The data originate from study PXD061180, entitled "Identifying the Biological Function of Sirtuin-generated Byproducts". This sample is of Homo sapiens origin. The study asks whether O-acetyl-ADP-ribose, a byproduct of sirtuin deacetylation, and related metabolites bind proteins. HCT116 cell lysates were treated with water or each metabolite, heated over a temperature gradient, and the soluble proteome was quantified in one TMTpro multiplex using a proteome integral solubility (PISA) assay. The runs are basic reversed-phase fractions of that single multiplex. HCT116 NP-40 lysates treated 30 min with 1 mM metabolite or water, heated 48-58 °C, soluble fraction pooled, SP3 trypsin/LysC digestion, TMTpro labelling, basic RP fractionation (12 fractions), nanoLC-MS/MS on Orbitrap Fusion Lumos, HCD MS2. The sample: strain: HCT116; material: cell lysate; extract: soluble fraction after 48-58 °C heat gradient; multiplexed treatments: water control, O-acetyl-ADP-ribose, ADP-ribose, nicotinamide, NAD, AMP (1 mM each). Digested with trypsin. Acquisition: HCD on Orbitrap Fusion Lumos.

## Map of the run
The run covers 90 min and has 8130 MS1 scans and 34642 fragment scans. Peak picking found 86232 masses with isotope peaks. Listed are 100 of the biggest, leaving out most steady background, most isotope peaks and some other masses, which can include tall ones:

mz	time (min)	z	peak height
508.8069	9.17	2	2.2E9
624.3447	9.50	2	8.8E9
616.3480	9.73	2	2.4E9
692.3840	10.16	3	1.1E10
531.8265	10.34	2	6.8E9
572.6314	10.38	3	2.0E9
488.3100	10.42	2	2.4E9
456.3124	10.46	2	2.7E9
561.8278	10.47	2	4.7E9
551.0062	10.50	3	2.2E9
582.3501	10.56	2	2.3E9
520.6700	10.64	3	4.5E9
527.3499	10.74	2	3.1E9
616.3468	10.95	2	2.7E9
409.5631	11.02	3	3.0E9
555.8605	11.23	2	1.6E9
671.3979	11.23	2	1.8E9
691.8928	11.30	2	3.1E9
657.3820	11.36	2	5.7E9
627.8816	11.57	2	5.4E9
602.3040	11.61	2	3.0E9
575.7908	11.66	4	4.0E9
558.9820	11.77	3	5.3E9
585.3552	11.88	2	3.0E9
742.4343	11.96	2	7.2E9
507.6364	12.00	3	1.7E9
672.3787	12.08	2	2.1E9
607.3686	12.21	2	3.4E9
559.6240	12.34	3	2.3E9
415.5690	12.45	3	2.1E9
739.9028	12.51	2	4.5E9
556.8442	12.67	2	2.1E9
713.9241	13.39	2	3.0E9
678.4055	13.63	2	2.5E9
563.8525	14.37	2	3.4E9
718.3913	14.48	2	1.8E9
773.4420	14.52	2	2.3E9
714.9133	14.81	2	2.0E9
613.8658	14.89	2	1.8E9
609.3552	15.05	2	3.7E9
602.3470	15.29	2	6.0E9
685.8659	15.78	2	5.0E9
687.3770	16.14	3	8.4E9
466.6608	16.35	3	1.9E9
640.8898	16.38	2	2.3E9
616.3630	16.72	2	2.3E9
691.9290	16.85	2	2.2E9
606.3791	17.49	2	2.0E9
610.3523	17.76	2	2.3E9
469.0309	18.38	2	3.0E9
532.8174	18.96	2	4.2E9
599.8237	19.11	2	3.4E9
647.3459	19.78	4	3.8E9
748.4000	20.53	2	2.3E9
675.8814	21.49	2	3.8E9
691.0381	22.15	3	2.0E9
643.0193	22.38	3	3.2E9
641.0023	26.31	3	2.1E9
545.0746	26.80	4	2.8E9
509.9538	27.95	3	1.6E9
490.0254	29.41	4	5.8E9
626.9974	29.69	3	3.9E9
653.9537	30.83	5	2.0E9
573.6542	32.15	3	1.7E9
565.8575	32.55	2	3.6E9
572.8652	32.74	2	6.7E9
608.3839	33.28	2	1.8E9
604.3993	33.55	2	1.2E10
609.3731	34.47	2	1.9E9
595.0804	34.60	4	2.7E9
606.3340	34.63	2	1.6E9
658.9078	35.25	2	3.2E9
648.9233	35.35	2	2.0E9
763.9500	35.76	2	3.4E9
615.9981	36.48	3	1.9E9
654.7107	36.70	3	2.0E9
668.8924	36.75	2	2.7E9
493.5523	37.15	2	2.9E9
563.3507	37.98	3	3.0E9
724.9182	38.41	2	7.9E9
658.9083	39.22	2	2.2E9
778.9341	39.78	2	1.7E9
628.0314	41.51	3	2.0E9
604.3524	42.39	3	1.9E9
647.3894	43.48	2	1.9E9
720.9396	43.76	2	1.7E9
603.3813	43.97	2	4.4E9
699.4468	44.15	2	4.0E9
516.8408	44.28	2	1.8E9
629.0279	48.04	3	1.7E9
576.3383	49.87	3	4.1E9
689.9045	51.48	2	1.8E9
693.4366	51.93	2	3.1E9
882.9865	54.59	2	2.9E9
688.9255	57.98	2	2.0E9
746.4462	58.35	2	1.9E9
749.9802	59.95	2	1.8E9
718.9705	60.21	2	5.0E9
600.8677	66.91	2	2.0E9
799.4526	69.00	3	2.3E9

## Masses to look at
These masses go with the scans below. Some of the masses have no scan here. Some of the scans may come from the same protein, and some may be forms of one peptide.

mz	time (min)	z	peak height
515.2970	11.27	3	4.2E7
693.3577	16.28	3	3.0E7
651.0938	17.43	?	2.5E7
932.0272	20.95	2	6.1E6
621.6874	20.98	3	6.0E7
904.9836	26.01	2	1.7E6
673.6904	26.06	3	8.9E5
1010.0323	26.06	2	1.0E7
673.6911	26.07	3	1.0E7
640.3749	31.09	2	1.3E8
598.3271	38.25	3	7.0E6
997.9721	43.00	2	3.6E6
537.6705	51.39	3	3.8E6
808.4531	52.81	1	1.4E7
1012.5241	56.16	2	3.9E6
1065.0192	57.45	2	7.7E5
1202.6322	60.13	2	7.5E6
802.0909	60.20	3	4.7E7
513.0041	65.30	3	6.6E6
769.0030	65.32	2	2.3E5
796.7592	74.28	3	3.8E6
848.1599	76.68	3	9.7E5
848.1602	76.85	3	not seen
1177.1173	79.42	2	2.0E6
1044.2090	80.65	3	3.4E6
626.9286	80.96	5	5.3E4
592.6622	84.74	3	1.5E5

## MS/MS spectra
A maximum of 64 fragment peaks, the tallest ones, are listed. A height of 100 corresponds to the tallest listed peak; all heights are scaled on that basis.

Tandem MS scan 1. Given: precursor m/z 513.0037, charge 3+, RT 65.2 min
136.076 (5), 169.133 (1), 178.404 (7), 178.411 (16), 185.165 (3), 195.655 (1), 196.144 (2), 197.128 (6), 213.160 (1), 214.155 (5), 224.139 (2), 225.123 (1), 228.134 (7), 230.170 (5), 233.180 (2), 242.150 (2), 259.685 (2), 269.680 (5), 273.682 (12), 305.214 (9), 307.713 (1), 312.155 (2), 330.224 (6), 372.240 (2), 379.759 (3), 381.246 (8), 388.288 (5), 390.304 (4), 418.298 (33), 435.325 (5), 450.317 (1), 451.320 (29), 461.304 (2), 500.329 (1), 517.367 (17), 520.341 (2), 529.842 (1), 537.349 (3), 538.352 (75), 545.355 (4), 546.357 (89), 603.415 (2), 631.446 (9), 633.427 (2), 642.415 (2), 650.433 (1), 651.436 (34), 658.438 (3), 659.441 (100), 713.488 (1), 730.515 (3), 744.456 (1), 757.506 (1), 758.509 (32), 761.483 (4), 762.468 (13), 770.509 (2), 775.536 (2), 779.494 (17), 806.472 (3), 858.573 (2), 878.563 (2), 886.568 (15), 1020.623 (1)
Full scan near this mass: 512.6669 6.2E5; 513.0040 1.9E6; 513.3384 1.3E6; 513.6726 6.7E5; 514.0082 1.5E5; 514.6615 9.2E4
Best hit: [+304.2071]-LQLVQLSK[+304.2071], 0.99
Explained peaks: 185.17 (internal-LV-CO), 213.16 (internal-LV), 214.16 (internal-QL-CO), 228.13 (internal-VQ), 242.15 (internal-QL), 269.68 (y2^2+), 305.21 (intact tag), 381.25 (y4-H2O^2+), 390.30 (a1), 418.30 (b1), 451.32 (y1), 520.34 (y2-H2O), 538.35 (y2), 546.36 (b2), 631.45 (a3), 633.43 (y3-H2O), 642.42 (b3-NH3), 651.44 (y3), 659.44 (b3), 730.52 (a4), 758.51 (b4), 761.48 (y4-H2O), 762.47 (y4-NH3), 779.49 (y4), 858.57 (a5), 878.56 (y5), 886.57 (b5)

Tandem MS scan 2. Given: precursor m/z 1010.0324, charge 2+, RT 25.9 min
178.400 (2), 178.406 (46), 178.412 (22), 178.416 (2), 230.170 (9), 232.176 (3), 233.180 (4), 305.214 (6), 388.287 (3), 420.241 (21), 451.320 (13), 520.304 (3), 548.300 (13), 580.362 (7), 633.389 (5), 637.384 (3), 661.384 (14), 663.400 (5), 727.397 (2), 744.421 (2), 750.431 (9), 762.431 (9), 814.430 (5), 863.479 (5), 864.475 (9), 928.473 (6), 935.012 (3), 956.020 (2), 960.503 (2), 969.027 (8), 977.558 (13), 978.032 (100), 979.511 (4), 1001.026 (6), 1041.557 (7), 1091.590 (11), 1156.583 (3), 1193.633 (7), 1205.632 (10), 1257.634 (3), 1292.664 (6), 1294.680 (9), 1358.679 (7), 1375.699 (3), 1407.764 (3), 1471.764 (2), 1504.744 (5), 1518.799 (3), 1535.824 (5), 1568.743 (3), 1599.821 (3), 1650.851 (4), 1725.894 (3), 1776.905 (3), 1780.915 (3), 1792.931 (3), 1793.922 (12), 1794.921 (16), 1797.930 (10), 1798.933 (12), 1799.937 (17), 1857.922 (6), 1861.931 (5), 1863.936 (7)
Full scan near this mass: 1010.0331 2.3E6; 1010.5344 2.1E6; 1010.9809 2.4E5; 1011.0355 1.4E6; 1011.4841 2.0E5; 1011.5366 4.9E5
Best hit: [+304.2071]-DQLTTDLNSM[+15.9949]EK[+304.2071], 0.99
Explained peaks: 305.21 (intact tag), 420.24 (b1), 451.32 (y1), 520.30 (a2), 548.30 (b2), 580.36 (y2), 633.39 (a3), 661.38 (b3), 663.40 (y3-CH4SO), 727.40 (y3), 744.42 (b4-H2O), 750.43 (y4-CH4SO), 762.43 (b4), 814.43 (y4), 863.48 (b5), 864.48 (y5-CH4SO), 928.47 (y5), 960.50 (b6-H2O), 977.56 (y6-CH4SO), 978.03 (p-CH4SO^2+), 1001.03 (p-H2O^2+), 1041.56 (y6), 1091.59 (b7), 1156.58 (y7), 1193.63 (y8-CH4SO), 1205.63 (b8), 1257.63 (y8), 1292.66 (b9), 1294.68 (y9-CH4SO), 1358.68 (y9), 1375.70 (b10-CH4SO), 1407.76 (y10-CH4SO), 1471.76 (y10), 1504.74 (b11-CH4SO), 1535.82 (y11-CH4SO), 1568.74 (b11), 1599.82 (y11)

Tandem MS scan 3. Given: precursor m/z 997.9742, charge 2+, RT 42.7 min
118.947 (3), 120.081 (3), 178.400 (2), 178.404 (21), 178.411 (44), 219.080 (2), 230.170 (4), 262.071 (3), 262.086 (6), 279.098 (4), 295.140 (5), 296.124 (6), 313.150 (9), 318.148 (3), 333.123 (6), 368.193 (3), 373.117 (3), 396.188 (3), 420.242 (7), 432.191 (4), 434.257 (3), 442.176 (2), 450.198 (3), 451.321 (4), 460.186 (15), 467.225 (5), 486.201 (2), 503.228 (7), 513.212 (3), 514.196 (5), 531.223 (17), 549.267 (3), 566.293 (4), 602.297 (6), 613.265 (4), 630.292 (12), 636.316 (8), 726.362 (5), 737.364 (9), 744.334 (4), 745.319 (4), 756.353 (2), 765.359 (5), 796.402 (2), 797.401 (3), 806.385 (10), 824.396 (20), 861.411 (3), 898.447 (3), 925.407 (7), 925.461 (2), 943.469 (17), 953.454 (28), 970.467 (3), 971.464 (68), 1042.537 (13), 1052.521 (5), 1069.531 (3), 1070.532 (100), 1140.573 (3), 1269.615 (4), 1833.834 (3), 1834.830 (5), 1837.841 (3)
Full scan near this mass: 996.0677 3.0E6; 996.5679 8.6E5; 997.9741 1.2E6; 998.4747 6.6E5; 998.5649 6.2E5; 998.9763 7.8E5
Best hit: [+304.2071]-DSETSFVPTNM[+15.9949]AVNY, 0.99
Explained peaks: 120.08 (F immonium), 219.08 (internal-M[+15.9949]A), 262.09 (internal-NM[+15.9949]), 279.10 (y2-NH3), 295.14 (internal-PTN-H2O), 296.12 (y2), 313.15 (internal-PTN), 318.15 (internal-M[+15.9949]AV), 333.12 (internal-NM[+15.9949]A), 420.24 (b1), 432.19 (internal-NM[+15.9949]AV), 460.19 (internal-PTNM[+15.9949]), 531.22 (internal-PTNM[+15.9949]A), 549.27 (y5-CH4SO), 613.27 (y5), 630.29 (internal-PTNM[+15.9949]AV), 636.32 (b3), 737.36 (b4), 796.40 (a5), 806.39 (b5-H2O), 824.40 (b5), 861.41 (y8-CH4SO), 925.41 (y8), 943.47 (a6), 953.45 (b6-H2O), 971.46 (b6), 1042.54 (a7), 1052.52 (b7-H2O), 1070.53 (b7)

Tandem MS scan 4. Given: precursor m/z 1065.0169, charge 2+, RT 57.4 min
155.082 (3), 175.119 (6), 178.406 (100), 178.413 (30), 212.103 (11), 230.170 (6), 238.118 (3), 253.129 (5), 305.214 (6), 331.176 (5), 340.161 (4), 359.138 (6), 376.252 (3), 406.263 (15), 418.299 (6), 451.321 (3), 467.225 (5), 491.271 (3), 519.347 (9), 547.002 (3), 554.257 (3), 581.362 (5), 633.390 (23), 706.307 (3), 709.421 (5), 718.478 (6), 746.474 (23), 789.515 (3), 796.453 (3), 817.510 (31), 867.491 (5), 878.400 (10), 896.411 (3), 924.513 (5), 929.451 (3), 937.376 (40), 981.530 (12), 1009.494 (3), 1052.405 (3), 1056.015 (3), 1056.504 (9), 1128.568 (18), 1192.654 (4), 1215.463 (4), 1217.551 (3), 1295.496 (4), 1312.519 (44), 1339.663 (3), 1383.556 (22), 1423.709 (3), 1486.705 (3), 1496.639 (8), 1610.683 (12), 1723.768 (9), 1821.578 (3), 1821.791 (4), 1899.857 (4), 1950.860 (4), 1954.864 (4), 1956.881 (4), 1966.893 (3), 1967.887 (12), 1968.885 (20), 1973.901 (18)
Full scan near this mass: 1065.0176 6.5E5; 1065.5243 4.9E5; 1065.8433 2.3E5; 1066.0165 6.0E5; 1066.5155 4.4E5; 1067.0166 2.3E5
Best hit: [+304.2071]-TLNLAPYDAC[+57.0215]WNAC[+57.0215]R, 0.99
Explained peaks: 175.12 (y1), 305.21 (intact tag), 406.26 (b1), 519.35 (b2), 633.39 (b3), 706.31 (y5), 718.48 (a4), 746.47 (b4), 789.52 (a5), 817.51 (b5), 937.38 (y7), 1052.41 (y8), 1056.02 (p-H2O^2+), 1056.50 (p-NH3^2+), 1192.65 (b8), 1215.46 (y9), 1295.50 (y10-NH3), 1312.52 (y10), 1383.56 (y11), 1423.71 (b10), 1496.64 (y12), 1610.68 (y13), 1723.77 (y14)

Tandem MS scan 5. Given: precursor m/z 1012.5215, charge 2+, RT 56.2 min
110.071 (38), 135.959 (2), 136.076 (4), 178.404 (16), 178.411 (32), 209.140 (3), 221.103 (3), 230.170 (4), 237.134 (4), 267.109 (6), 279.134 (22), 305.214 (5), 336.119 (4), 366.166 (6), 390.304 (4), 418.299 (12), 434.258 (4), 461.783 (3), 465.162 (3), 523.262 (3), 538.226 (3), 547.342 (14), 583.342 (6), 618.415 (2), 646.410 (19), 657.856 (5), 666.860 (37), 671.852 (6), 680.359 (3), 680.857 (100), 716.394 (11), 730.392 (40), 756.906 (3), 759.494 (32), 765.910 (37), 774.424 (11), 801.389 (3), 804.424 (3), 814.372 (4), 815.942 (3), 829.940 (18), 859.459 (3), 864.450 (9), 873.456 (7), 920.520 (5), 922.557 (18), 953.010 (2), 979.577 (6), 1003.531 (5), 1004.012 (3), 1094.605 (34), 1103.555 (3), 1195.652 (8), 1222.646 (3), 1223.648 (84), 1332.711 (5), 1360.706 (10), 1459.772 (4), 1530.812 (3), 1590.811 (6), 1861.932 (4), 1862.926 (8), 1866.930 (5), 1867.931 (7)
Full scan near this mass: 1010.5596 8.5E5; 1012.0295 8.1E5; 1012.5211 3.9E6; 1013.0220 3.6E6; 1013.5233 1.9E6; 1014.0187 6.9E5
Best hit: [+304.2071]-IEVLYGDEHVAQSPY, 0.99
Explained peaks: 110.07 (H immonium), 136.08 (Y immonium), 209.14 (internal-HV-CO), 237.13 (internal-HV), 267.11 (internal-EH), 279.13 (y2), 305.21 (intact tag), 336.12 (internal-YGD), 366.17 (y3), 390.30 (a1), 418.30 (b1), 465.16 (internal-YGDE), 547.34 (b2), 618.42 (a3), 646.41 (b3), 671.85 (b9-H2O^2+), 680.86 (b9^2+), 730.39 (b10^2+), 756.91 (b11-H2O^2+), 759.49 (b4), 765.91 (b11^2+), 801.39 (y7), 829.94 (b12^2+), 864.45 (b13-H2O^2+), 873.46 (b13^2+), 922.56 (b5), 979.58 (b6), 1004.01 (p-NH3^2+), 1094.61 (b7), 1195.65 (a8), 1223.65 (b8), 1332.71 (a9), 1360.71 (b9), 1459.77 (b10), 1530.81 (b11)

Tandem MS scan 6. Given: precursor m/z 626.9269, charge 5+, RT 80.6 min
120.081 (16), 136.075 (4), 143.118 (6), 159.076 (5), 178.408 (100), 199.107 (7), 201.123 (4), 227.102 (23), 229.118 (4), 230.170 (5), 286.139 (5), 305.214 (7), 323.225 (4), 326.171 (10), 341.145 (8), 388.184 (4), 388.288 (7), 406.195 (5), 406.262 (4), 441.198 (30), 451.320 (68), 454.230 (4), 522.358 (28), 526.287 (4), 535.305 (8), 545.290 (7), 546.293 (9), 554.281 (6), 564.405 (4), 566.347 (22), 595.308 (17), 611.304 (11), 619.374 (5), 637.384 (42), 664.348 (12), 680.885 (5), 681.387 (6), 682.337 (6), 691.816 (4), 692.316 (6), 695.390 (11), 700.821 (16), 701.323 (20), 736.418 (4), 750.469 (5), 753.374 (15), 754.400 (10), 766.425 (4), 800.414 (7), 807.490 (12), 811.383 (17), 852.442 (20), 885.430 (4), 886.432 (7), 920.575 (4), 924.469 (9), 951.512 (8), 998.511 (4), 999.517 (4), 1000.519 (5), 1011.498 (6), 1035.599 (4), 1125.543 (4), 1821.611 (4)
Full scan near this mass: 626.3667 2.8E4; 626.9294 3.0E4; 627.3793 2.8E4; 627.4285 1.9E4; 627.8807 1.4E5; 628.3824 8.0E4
Best hit: [+304.2071]-TEEM[+15.9949]LSNQM[+15.9949]LSGIPEVDLGIDAK[+304.2071], 0.99
Explained peaks: 286.14 (internal-DLG), 305.21 (intact tag), 326.17 (internal-PEV), 406.26 (b1), 441.20 (internal-PEVD), 451.32 (y1), 522.36 (y2), 535.31 (b2), 554.28 (internal-PEVDL), 611.30 (internal-PEVDLG), 619.37 (y3-H2O), 637.38 (y3), 664.35 (b3), 680.89 (y10^2+), 681.39 (y10^2+ 13C), 750.47 (y4), 807.49 (y5), 811.38 (b4), 920.58 (y6), 924.47 (b5), 1011.50 (b6), 1035.60 (y7), 1125.54 (b7)

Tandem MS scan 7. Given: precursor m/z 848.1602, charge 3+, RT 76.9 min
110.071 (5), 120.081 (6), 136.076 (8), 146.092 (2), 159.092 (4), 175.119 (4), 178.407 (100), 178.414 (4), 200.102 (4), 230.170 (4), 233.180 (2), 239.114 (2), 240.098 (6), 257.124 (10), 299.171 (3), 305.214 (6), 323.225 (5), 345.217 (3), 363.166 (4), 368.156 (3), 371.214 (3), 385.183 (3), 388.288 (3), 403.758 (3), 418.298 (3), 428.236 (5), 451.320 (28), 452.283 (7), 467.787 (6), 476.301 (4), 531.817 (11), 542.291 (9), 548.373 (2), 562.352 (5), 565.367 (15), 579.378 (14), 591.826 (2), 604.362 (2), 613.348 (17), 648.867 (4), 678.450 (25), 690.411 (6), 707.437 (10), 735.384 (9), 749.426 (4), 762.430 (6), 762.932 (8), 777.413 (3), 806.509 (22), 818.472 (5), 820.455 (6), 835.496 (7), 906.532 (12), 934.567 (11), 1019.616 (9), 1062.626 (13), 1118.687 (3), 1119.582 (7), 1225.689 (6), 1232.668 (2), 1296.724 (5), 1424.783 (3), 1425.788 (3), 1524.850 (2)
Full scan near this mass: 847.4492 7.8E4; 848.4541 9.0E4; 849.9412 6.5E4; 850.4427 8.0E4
Best hit: [+304.2071]-FLIQQQYAQVLAQQQK[+304.2071], 0.99
Explained peaks: 120.08 (F immonium), 136.08 (Y immonium), 200.10 (internal-AQ), 257.12 (internal-QQ), 299.17 (internal-AQV), 305.21 (intact tag), 363.17 (internal-QYA), 385.18 (internal-QQQ), 451.32 (y1), 452.28 (b1), 562.35 (y2-NH3), 565.37 (b2), 579.38 (y2), 678.45 (b3), 690.41 (y3-NH3), 707.44 (y3), 806.51 (b4), 818.47 (y4-NH3), 835.50 (y4), 906.53 (y5), 934.57 (b5), 1019.62 (y6), 1062.63 (b6), 1118.69 (y7), 1225.69 (b7), 1296.72 (b8), 1424.78 (b9), 1425.79 (b9 13C)

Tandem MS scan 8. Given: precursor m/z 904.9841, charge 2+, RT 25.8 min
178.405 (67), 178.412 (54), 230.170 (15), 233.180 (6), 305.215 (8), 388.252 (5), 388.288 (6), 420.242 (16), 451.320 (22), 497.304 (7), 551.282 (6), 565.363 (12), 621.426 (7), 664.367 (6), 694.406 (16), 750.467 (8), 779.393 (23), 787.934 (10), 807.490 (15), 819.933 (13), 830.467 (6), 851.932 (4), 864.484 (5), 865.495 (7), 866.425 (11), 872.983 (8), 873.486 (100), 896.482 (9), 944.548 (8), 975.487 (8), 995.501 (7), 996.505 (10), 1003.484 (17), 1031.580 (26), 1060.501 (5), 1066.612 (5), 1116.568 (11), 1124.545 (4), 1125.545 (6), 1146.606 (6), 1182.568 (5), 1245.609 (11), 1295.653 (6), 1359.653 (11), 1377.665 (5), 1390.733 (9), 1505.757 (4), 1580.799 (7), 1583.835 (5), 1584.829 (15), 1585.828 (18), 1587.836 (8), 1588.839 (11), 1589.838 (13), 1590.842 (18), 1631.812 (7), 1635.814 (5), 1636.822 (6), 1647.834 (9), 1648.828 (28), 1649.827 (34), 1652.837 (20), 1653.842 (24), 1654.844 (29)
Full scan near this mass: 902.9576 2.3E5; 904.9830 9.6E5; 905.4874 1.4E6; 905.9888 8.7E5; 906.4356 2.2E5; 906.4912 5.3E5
Best hit: [+304.2071]-M[+15.9949]YETVDEGLK[+304.2071], 0.90
Explained peaks: 305.22 (intact tag), 451.32 (y1), 621.43 (y3), 750.47 (y4), 865.50 (y5), 872.98 (p-CH4SO^2+), 896.48 (p-NH3^2+), 995.50 (b6-CH4SO), 1124.55 (b7-CH4SO), 1125.55 (b7-CH4SO 13C)

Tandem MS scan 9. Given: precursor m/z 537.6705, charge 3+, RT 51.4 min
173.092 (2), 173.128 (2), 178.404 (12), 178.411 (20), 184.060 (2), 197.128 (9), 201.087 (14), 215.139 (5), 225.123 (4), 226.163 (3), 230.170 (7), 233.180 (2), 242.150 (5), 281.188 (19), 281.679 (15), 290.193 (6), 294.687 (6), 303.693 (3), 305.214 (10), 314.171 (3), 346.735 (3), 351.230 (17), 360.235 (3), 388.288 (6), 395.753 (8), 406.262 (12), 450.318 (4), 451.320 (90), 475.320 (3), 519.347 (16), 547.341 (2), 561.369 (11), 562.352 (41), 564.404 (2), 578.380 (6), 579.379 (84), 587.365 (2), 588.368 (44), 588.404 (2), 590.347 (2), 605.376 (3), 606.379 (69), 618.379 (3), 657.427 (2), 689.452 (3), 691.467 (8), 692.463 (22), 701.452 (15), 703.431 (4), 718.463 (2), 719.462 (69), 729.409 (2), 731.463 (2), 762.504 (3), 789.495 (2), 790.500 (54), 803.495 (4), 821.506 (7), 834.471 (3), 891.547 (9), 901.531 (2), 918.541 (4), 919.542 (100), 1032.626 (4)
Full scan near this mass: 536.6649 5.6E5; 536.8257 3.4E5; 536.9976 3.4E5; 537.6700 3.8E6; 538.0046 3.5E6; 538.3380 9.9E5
Best hit: [+304.2071]-TLSLAEIQK[+304.2071], 0.99
Explained peaks: 173.09 (internal-AE-CO), 201.09 (internal-AE), 226.16 (y1^2+), 242.15 (internal-IQ), 281.68 (y2-NH3^2+), 290.19 (y2^2+), 305.21 (intact tag), 314.17 (internal-LAE), 346.74 (y3^2+), 406.26 (b1), 451.32 (y1), 519.35 (b2), 561.37 (y2-H2O), 562.35 (y2-NH3), 578.38 (a3), 579.38 (y2), 588.37 (b3-H2O), 606.38 (b3), 691.47 (a4), 692.46 (y3), 701.45 (b4-H2O), 719.46 (b4), 762.50 (a5), 790.50 (b5), 803.50 (y4-H2O), 821.51 (y4), 891.55 (a6), 901.53 (b6-H2O), 919.54 (b6), 1032.63 (b7)

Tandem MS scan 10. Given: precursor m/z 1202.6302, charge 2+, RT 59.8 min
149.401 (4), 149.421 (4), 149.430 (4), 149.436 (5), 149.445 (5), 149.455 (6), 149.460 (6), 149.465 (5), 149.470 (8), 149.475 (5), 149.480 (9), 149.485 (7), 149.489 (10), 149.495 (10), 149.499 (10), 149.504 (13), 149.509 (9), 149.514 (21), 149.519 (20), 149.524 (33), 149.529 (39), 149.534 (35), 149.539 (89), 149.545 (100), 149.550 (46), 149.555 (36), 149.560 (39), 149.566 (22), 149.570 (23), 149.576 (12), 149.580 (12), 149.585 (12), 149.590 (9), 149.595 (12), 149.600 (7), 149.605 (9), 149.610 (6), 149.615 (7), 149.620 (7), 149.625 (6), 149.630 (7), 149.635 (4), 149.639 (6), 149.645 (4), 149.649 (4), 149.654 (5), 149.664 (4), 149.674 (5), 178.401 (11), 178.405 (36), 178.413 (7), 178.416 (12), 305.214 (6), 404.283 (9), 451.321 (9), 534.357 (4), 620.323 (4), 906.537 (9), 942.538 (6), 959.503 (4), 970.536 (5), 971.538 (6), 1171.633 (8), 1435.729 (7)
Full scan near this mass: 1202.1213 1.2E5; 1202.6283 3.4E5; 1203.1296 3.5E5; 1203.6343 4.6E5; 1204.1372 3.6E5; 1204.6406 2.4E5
Best hit: [+304.2071]-VQEETTLVDDPFQM[+15.9949]K[+304.2071], 0.60; alternatively other, 0.40
Explained peaks: 305.21 (intact tag), 404.28 (b1), 451.32 (y1), 534.36 (y2-CH4SO), 906.54 (y5-CH4SO), 970.54 (y5), 971.54 (y5 13C)

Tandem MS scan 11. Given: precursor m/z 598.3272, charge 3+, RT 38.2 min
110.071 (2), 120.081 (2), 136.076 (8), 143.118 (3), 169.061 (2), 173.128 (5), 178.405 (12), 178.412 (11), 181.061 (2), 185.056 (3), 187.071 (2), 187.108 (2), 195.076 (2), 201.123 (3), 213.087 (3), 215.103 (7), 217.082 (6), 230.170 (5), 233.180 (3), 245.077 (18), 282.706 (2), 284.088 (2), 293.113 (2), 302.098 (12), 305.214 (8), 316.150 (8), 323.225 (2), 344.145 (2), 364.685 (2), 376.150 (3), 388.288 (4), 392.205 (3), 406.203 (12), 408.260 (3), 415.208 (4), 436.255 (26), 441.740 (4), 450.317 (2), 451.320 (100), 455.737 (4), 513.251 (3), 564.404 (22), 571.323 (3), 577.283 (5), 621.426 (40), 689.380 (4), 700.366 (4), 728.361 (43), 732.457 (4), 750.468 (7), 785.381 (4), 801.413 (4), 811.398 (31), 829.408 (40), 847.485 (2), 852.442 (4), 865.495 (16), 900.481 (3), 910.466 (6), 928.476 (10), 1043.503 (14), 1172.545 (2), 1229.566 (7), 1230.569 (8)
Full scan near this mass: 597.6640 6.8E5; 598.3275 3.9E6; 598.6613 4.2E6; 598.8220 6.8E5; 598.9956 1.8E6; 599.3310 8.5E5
Compared with scan 8, this peptide measures about 15.99 Da lighter. The peaks in common include scan 8's y1, y3, y4 and y5.
Best hit: [+304.2071]-MYETVDEGLK[+304.2071], 0.99
Explained peaks: 136.08 (Y immonium), 169.06 (internal-EG-H2O), 173.13 (internal-TV-CO), 187.07 (internal-EG), 187.11 (internal-VD-CO), 201.12 (internal-TV), 215.10 (internal-VD), 217.08 (internal-DE-CO), 245.08 (internal-DE), 282.71 (y2^2+), 284.09 (internal-DEG-H2O), 293.11 (internal-YE), 302.10 (internal-DEG), 305.21 (intact tag), 316.15 (internal-TVD), 344.15 (internal-VDE), 408.26 (a1), 436.26 (b1), 451.32 (y1), 564.40 (y2), 571.32 (a2), 621.43 (y3), 700.37 (a3), 728.36 (b3), 732.46 (y4-H2O), 750.47 (y4), 801.41 (a4), 811.40 (b4-H2O), 829.41 (b4), 847.49 (y5-H2O), 865.50 (y5), 900.48 (a5), 910.47 (b5-H2O), 928.48 (b5), 1043.50 (b6), 1172.55 (b7), 1229.57 (b8), 1230.57 (b8 13C)

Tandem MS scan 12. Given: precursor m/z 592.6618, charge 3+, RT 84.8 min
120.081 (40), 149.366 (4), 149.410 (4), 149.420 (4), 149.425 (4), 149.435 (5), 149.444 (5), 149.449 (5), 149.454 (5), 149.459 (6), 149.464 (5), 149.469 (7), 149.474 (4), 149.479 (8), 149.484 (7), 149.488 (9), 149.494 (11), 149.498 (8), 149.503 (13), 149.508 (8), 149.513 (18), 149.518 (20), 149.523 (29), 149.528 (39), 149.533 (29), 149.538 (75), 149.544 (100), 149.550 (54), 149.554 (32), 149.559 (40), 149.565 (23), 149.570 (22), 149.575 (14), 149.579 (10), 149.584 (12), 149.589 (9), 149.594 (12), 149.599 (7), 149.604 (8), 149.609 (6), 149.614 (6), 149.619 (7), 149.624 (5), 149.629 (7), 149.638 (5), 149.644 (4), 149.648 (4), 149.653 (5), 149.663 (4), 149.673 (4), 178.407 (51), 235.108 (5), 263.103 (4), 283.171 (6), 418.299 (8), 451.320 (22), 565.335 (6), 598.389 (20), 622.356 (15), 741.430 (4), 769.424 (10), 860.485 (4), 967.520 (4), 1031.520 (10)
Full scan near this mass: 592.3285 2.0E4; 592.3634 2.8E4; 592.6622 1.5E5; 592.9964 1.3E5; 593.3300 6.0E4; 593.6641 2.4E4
Best hit: [+304.2071]-LM[+15.9949]GFFDFFK[+304.2071], 0.90
Explained peaks: 120.08 (F immonium), 418.30 (b1), 451.32 (y1), 565.34 (b2), 598.39 (y2), 622.36 (b3), 741.43 (a4), 769.42 (b4), 860.49 (y4), 967.52 (b6-CH4SO), 1031.52 (b6)

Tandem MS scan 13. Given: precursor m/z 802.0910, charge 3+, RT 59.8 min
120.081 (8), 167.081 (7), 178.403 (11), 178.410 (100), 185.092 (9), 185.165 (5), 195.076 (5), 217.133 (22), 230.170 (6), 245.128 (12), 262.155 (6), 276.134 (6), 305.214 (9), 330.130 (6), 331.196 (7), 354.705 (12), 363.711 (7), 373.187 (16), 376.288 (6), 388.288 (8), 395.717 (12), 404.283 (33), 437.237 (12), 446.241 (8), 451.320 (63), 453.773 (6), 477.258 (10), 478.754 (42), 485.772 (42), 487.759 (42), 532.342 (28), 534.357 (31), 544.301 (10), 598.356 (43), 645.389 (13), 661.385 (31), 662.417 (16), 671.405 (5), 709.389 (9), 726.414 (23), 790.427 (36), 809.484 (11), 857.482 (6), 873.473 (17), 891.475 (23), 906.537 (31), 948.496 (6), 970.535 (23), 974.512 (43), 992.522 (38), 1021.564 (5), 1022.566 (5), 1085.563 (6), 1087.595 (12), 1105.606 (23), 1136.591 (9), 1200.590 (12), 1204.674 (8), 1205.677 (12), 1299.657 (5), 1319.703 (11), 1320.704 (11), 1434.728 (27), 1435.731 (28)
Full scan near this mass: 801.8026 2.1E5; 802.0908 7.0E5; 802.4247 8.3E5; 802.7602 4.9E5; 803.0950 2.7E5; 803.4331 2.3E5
Best hit: [+304.2071]-VQEETTLVDDPFQM[+15.9949]K[+304.2071], 0.99
Explained peaks: 120.08 (F immonium), 217.13 (internal-PF-CO), 245.13 (internal-PF), 276.13 (internal-FQ), 305.21 (intact tag), 330.13 (internal-VDD), 363.71 (y3^2+), 373.19 (internal-PFQ), 376.29 (a1), 404.28 (b1), 451.32 (y1), 453.77 (y5-CH4SO^2+), 477.26 (y5-NH3^2+), 485.77 (y5^2+), 532.34 (b2), 534.36 (y2-CH4SO), 598.36 (y2), 661.39 (b3), 662.42 (y3-CH4SO), 709.39 (y3-NH3), 726.41 (y3), 790.43 (b4), 809.48 (y4-CH4SO), 891.48 (b5), 906.54 (y5-CH4SO), 970.54 (y5), 974.51 (b6-H2O), 992.52 (b6), 1021.56 (y6-CH4SO), 1022.57 (y6-CH4SO 13C), 1085.56 (y6), 1087.60 (b7-H2O), 1105.61 (b7), 1136.59 (y7-CH4SO), 1200.59 (y7), 1204.67 (b8), 1205.68 (b8 13C), 1299.66 (y8), 1319.70 (b9), 1320.70 (b9 13C), 1434.73 (b10), 1435.73 (b10 13C)

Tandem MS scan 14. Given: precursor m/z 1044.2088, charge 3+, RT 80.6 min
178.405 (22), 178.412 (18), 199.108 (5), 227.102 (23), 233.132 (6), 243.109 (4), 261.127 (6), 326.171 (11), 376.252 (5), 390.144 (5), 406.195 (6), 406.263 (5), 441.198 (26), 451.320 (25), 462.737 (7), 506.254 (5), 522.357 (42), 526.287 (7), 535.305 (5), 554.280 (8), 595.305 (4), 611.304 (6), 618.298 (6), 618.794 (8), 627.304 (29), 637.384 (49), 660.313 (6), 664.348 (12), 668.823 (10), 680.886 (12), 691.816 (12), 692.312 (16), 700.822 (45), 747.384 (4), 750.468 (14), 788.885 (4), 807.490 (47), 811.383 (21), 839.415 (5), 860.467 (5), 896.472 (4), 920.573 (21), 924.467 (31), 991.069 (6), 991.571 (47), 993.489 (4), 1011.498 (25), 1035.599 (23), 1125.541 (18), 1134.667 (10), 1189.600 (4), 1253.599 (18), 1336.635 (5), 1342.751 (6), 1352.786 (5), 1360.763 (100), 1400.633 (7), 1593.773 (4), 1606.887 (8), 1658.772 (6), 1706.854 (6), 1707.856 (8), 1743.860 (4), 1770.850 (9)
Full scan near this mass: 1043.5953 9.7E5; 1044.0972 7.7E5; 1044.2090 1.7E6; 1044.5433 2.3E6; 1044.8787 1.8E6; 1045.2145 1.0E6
The same neutral mass as scan 6, in a different charge state and at about the same time. Shared peaks include scan 6's y1, y2, y3, y4, y5, y6, y7 and y10^2+.
Best hit: [+304.2071]-TEEM[+15.9949]LSNQM[+15.9949]LSGIPEVDLGIDAK[+304.2071], 0.99
Explained peaks: 199.11 (internal-PE-CO), 227.10 (internal-PE), 233.13 (internal-M[+15.9949]L-CO), 243.11 (internal-NQ), 261.13 (internal-M[+15.9949]L), 326.17 (internal-PEV), 390.14 (internal-NQM[+15.9949]), 406.26 (b1), 441.20 (internal-PEVD), 451.32 (y1), 522.36 (y2), 535.31 (b2), 554.28 (internal-PEVDL), 611.30 (internal-PEVDLG), 637.38 (y3), 664.35 (b3), 680.89 (y10^2+), 747.38 (b4-CH4SO), 750.47 (y4), 807.49 (y5), 811.38 (b4), 860.47 (b5-CH4SO), 896.47 (a5), 920.57 (y6), 924.47 (b5), 993.49 (b6-H2O), 1011.50 (b6), 1035.60 (y7), 1125.54 (b7), 1134.67 (y8), 1189.60 (b8-CH4SO), 1253.60 (b8), 1336.64 (b9-CH4SO), 1342.75 (y10-H2O), 1360.76 (y10), 1400.63 (b9), 1593.77 (b12-CH4SO), 1706.85 (b13-CH4SO), 1707.86 (b13-CH4SO 13C), 1770.85 (b13)

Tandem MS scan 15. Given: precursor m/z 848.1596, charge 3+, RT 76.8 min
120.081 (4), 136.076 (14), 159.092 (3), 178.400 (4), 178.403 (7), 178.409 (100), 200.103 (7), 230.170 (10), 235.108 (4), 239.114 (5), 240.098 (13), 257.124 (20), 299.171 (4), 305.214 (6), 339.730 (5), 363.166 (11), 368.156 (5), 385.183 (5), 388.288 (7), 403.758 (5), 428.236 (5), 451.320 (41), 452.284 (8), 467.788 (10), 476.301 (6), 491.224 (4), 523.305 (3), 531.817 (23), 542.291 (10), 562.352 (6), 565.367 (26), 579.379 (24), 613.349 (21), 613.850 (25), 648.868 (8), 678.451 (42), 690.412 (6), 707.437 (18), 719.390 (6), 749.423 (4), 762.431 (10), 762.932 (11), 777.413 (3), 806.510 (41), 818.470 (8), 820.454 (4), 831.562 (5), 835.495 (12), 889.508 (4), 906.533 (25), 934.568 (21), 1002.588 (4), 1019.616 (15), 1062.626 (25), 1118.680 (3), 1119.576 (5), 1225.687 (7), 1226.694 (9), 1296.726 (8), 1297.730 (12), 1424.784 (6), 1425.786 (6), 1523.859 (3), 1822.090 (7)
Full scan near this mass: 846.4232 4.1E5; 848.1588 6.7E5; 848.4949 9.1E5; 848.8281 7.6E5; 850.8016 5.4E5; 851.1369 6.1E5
The same precursor as scan 7 and at about the same time. Recurring here: scan 7's b9, y1, y2, y3, y4, y5, y6 and y7.
Best hit: [+304.2071]-FLIQQQYAQVLAQQQK[+304.2071], 0.99
Explained peaks: 120.08 (F immonium), 136.08 (Y immonium), 200.10 (internal-AQ), 235.11 (internal-YA), 257.12 (internal-QQ), 299.17 (internal-AQV), 305.21 (intact tag), 363.17 (internal-QYA), 385.18 (internal-QQQ), 451.32 (y1), 452.28 (b1), 491.22 (internal-QQYA), 562.35 (y2-NH3), 565.37 (b2), 579.38 (y2), 678.45 (b3), 690.41 (y3-NH3), 707.44 (y3), 806.51 (b4), 818.47 (y4-NH3), 835.50 (y4), 889.51 (y5-NH3), 906.53 (y5), 934.57 (b5), 1002.59 (y6-NH3), 1019.62 (y6), 1062.63 (b6), 1118.68 (y7), 1225.69 (b7), 1226.69 (b7 13C), 1296.73 (b8), 1297.73 (b8 13C), 1424.78 (b9), 1425.79 (b9 13C), 1523.86 (b10)

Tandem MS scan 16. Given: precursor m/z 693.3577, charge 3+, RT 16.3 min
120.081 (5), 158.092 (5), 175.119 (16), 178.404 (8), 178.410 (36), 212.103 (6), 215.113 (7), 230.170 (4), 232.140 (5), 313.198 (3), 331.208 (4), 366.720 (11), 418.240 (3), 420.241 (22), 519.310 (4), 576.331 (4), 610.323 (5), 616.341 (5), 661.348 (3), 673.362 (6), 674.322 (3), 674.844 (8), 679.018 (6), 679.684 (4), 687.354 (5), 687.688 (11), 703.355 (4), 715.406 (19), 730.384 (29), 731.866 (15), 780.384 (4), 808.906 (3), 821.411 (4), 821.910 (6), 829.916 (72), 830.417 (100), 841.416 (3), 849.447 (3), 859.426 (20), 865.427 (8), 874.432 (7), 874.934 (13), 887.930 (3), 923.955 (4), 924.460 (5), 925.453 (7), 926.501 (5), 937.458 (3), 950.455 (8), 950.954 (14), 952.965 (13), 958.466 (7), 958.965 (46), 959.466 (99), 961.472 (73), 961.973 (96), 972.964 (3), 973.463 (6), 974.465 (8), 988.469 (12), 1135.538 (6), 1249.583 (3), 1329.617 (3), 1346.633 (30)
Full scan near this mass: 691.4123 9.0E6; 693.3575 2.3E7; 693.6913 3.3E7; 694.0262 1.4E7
Best hit: [+304.2071]-DVGRPNFEEGGPTSVGR, 0.99
Explained peaks: 120.08 (F immonium), 158.09 (y1-NH3), 175.12 (y1), 212.10 (internal-GGP), 215.11 (y2-NH3), 232.14 (y2), 313.20 (y3-H2O), 331.21 (y3), 366.72 (b4^2+), 418.24 (y4), 420.24 (b1), 519.31 (b2), 576.33 (b3), 610.32 (b8^2+), 616.34 (y6), 673.36 (y7), 674.84 (b9^2+), 687.35 (p-H2O^3+), 687.69 (p-NH3^3+), 703.36 (b10^2+), 715.41 (b4-NH3), 730.38 (y8), 731.87 (b11^2+), 780.38 (b12^2+), 821.91 (b13-H2O^2+), 829.92 (y16^2+), 830.42 (y16^2+ 13C), 841.42 (y9-H2O), 859.43 (y9), 865.43 (b14-H2O^2+), 874.43 (b14^2+), 874.93 (b14^2+ 13C), 926.50 (b6-NH3), 988.47 (y10), 1135.54 (y11), 1249.58 (y12), 1329.62 (y13-NH3), 1346.63 (y13)

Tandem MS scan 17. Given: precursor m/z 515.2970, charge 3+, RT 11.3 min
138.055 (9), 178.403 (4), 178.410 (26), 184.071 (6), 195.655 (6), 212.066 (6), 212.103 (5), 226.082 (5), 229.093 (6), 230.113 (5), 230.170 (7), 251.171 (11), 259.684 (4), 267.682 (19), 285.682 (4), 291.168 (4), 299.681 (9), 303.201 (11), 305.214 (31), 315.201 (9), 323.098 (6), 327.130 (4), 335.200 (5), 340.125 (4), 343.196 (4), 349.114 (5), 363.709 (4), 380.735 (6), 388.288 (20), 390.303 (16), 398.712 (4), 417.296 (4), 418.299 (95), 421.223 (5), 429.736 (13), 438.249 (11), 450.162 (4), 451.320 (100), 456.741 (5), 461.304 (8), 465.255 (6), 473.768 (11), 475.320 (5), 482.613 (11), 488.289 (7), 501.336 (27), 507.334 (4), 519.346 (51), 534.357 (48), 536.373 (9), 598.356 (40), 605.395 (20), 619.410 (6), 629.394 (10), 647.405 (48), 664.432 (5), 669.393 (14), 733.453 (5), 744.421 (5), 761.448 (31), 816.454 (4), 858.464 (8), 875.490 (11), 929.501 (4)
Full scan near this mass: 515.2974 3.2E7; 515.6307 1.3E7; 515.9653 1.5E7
Best hit: [+304.2071]-ITQNNAM[+15.9949]K[+304.2071], 0.99
Explained peaks: 212.10 (internal-TQ-H2O), 229.09 (internal-NN), 230.11 (internal-TQ), 267.68 (y2-CH4SO^2+), 291.17 (y2-NH3^2+), 299.68 (y2^2+), 303.20 (y3-CH4SO^2+), 305.21 (intact tag), 335.20 (y3^2+), 390.30 (a1), 418.30 (b1), 451.32 (y1), 501.34 (b2-H2O), 519.35 (b2), 534.36 (y2-CH4SO), 598.36 (y2), 605.40 (y3-CH4SO), 619.41 (a3), 629.39 (b3-H2O), 647.41 (b3), 669.39 (y3), 733.45 (a4), 744.42 (b4-NH3), 761.45 (b4), 858.46 (b5-NH3), 875.49 (b5), 929.50 (b6-NH3)

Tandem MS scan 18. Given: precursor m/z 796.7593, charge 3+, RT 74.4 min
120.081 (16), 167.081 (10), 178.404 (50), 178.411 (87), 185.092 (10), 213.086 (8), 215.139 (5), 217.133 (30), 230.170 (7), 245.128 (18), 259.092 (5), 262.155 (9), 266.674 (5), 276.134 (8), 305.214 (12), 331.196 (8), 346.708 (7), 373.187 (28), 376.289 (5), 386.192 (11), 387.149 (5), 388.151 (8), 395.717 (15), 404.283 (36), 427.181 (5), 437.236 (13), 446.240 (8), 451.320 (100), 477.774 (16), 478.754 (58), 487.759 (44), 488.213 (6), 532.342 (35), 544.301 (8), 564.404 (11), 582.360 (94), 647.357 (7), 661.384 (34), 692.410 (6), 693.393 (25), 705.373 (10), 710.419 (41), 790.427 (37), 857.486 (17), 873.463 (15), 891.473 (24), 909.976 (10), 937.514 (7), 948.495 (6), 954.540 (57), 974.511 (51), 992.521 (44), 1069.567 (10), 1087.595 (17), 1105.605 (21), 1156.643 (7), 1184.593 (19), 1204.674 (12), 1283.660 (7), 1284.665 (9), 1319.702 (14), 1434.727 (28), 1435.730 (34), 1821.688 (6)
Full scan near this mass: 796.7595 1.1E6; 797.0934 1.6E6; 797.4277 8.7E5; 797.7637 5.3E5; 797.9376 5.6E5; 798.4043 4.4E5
Compared with scan 13, this peptide measures about 16.00 Da lighter. Recurring here: that scan's b4, b5, b6, b7, b8, b9, b10 and y1. Shifted by that mass, divided by the ion's charge: that scan's y2 to 582.36, y3 to 710.42, y5 to 954.54, y5^2+ to 477.77, y6 to 1069.57.
Best hit: [+304.2071]-VQEETTLVDDPFQMK[+304.2071], 0.99
Explained peaks: 120.08 (F immonium), 185.09 (internal-DP-CO), 213.09 (internal-DP), 215.14 (internal-TL), 217.13 (internal-PF-CO), 245.13 (internal-PF), 259.09 (internal-EE), 276.13 (internal-FQ), 305.21 (intact tag), 373.19 (internal-PFQ), 376.29 (a1), 387.15 (internal-QEE), 404.28 (b1), 427.18 (internal-VDDP), 451.32 (y1), 477.77 (y5^2+), 488.21 (internal-DPFQ), 532.34 (b2), 582.36 (y2), 661.38 (b3), 692.41 (y3-H2O), 693.39 (y3-NH3), 710.42 (y3), 790.43 (b4), 857.49 (y4), 873.46 (b5-H2O), 891.47 (b5), 937.51 (y5-NH3), 954.54 (y5), 974.51 (b6-H2O), 992.52 (b6), 1069.57 (y6), 1087.60 (b7-H2O), 1105.61 (b7), 1184.59 (y7), 1204.67 (b8), 1283.66 (y8), 1284.67 (y8 13C), 1319.70 (b9), 1434.73 (b10), 1435.73 (b10 13C)

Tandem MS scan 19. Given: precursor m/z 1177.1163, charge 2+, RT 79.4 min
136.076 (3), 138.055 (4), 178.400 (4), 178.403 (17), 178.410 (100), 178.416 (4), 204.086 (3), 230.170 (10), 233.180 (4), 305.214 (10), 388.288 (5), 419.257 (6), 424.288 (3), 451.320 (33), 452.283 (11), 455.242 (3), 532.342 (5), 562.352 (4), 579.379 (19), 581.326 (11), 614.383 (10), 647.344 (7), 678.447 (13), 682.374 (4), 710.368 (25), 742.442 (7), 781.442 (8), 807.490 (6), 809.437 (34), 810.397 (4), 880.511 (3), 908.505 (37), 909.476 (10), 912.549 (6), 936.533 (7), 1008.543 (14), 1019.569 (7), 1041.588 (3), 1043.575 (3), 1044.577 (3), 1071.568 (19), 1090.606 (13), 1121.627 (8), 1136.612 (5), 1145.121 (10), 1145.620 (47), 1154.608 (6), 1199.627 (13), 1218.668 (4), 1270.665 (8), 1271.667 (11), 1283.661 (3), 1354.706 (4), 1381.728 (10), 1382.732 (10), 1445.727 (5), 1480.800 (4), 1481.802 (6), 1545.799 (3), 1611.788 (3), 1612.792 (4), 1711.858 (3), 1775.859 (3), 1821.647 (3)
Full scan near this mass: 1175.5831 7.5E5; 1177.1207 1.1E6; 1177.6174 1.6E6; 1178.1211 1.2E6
Best hit: [+304.2071]-FEEVVYQAM[+15.9949]EEVQK[+304.2071], 0.99
Explained peaks: 136.08 (Y immonium), 305.21 (intact tag), 424.29 (a1), 451.32 (y1), 452.28 (b1), 562.35 (y2-NH3), 579.38 (y2), 581.33 (b2), 678.45 (y3), 682.37 (a3), 710.37 (b3), 781.44 (a4), 807.49 (y4), 809.44 (b4), 880.51 (a5), 908.51 (b5), 936.53 (y5), 1019.57 (y6-CH4SO), 1043.58 (a6), 1044.58 (a6 13C), 1071.57 (b6), 1090.61 (y7-CH4SO), 1145.12 (p-CH4SO^2+), 1154.61 (y7), 1199.63 (b7), 1218.67 (y8-CH4SO), 1270.67 (b8), 1271.67 (b8 13C), 1381.73 (y9-CH4SO), 1382.73 (y9-CH4SO 13C), 1445.73 (y9), 1480.80 (y10-CH4SO), 1481.80 (y10-CH4SO 13C), 1611.79 (b11-CH4SO), 1612.79 (b11-CH4SO 13C)

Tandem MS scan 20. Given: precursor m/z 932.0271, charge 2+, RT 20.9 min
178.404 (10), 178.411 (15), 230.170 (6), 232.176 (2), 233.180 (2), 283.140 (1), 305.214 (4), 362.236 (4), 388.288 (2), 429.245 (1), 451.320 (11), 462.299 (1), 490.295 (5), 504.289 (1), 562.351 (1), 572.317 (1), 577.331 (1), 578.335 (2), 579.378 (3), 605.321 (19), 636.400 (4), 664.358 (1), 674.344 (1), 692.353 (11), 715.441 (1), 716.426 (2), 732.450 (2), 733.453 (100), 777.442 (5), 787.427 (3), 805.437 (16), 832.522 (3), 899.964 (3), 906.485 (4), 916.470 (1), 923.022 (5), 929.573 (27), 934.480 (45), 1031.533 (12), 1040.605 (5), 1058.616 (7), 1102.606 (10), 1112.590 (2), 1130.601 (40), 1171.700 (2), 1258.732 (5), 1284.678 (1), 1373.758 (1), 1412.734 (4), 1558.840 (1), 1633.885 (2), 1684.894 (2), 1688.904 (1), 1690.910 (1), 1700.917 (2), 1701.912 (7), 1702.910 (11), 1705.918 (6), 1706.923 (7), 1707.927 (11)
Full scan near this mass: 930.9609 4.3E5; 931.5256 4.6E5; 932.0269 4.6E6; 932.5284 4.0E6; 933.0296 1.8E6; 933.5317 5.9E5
Best hit: [+304.2071]-GQDSIEPVPGQK[+304.2071], 0.99
Explained peaks: 283.14 (internal-PGQ), 305.21 (intact tag), 362.24 (b1), 451.32 (y1), 462.30 (a2), 490.30 (b2), 562.35 (y2-NH3), 577.33 (a3), 579.38 (y2), 605.32 (b3), 636.40 (y3), 664.36 (a4), 674.34 (b4-H2O), 692.35 (b4), 715.44 (y4-H2O), 716.43 (y4-NH3), 733.45 (y4), 777.44 (a5), 787.43 (b5-H2O), 805.44 (b5), 832.52 (y5), 906.49 (a6), 916.47 (b6-H2O), 923.02 (p-H2O^2+), 929.57 (y6), 934.48 (b6), 1031.53 (b7), 1040.61 (y7-H2O), 1058.62 (y7), 1102.61 (a8), 1112.59 (b8-H2O), 1130.60 (b8), 1171.70 (y8), 1258.73 (y9), 1284.68 (b10), 1373.76 (y10), 1412.73 (b11)

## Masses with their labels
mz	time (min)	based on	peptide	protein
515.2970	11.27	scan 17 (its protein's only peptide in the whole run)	[+304.2071]-ITQNNAM[+15.9949]K[+304.2071]	SNRPA (rests on one peptide)
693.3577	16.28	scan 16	[+304.2071]-DVGRPNFEEGGPTSVGR	GIGYF2
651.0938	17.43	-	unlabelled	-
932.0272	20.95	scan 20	[+304.2071]-GQDSIEPVPGQK[+304.2071]	EIF2B3
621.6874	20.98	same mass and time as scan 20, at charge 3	[+304.2071]-GQDSIEPVPGQK[+304.2071]	EIF2B3
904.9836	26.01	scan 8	[+304.2071]-M[+15.9949]YETVDEGLK[+304.2071]	POGLUT3
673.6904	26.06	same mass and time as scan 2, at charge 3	[+304.2071]-DQLTTDLNSM[+15.9949]EK[+304.2071]	TACC3
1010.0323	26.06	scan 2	[+304.2071]-DQLTTDLNSM[+15.9949]EK[+304.2071]	TACC3
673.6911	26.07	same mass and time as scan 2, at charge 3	[+304.2071]-DQLTTDLNSM[+15.9949]EK[+304.2071]	TACC3
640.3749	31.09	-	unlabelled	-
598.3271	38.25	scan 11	[+304.2071]-MYETVDEGLK[+304.2071]	POGLUT3
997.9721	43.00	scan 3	[+304.2071]-DSETSFVPTNM[+15.9949]AVNY	C9orf78
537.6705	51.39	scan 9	[+304.2071]-TLSLAEIQK[+304.2071]	GIGYF2
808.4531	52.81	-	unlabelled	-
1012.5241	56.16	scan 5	[+304.2071]-IEVLYGDEHVAQSPY	POGLUT3
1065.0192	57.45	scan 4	[+304.2071]-TLNLAPYDAC[+57.0215]WNAC[+57.0215]R	EIF2B3
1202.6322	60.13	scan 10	[+304.2071]-VQEETTLVDDPFQM[+15.9949]K[+304.2071] (uncertain)	C9orf78, if the peptide is right
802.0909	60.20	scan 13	[+304.2071]-VQEETTLVDDPFQM[+15.9949]K[+304.2071]	C9orf78
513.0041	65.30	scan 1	[+304.2071]-LQLVQLSK[+304.2071]	POGLUT3
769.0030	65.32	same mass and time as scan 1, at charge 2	[+304.2071]-LQLVQLSK[+304.2071]	POGLUT3
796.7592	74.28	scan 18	[+304.2071]-VQEETTLVDDPFQMK[+304.2071]	C9orf78
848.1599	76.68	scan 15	[+304.2071]-FLIQQQYAQVLAQQQK[+304.2071]	GIGYF2
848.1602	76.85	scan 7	[+304.2071]-FLIQQQYAQVLAQQQK[+304.2071]	GIGYF2
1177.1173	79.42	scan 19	[+304.2071]-FEEVVYQAM[+15.9949]EEVQK[+304.2071]	TACC3
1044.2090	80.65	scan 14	[+304.2071]-TEEM[+15.9949]LSNQM[+15.9949]LSGIPEVDLGIDAK[+304.2071]	C9orf78
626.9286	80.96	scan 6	[+304.2071]-TEEM[+15.9949]LSNQM[+15.9949]LSGIPEVDLGIDAK[+304.2071]	C9orf78
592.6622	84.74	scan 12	[+304.2071]-LM[+15.9949]GFFDFFK[+304.2071]	POGLUT3

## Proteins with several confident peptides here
- Scans 1, 5, 8, 11 and 12: 4 peptides of Protein O-glucosyltransferase 3 (POGLUT3, Q7Z4H8). These scans cover residues 106-130, 323-330 and 358-366 of its 507 residues.
- Scans 2 and 19: 2 peptides of Transforming acidic coiled-coil-containing protein 3 (TACC3, Q9Y6A5). These scans cover residues 679-692 and 709-720 of its 838 residues.
- Scans 3, 6, 13, 14 and 18: 3 peptides of Splicing factor C9orf78 (C9orf78, Q9NZ63). These scans cover residues 58-72, 161-183 and 207-221 of its 289 residues. Scan 10 may belong here too.
- Scans 4 and 20: 2 peptides of Translation initiation factor eIF2B subunit gamma (EIF2B3, Q9NR50). These scans cover residues 135-146 and 272-286 of its 452 residues.
- Scans 7, 9, 15 and 16: 3 peptides of GRB10-interacting GYF protein 2 (GIGYF2, Q6Y7W6). These scans cover residues 176-192, 630-645 and 943-951 of its 1299 residues.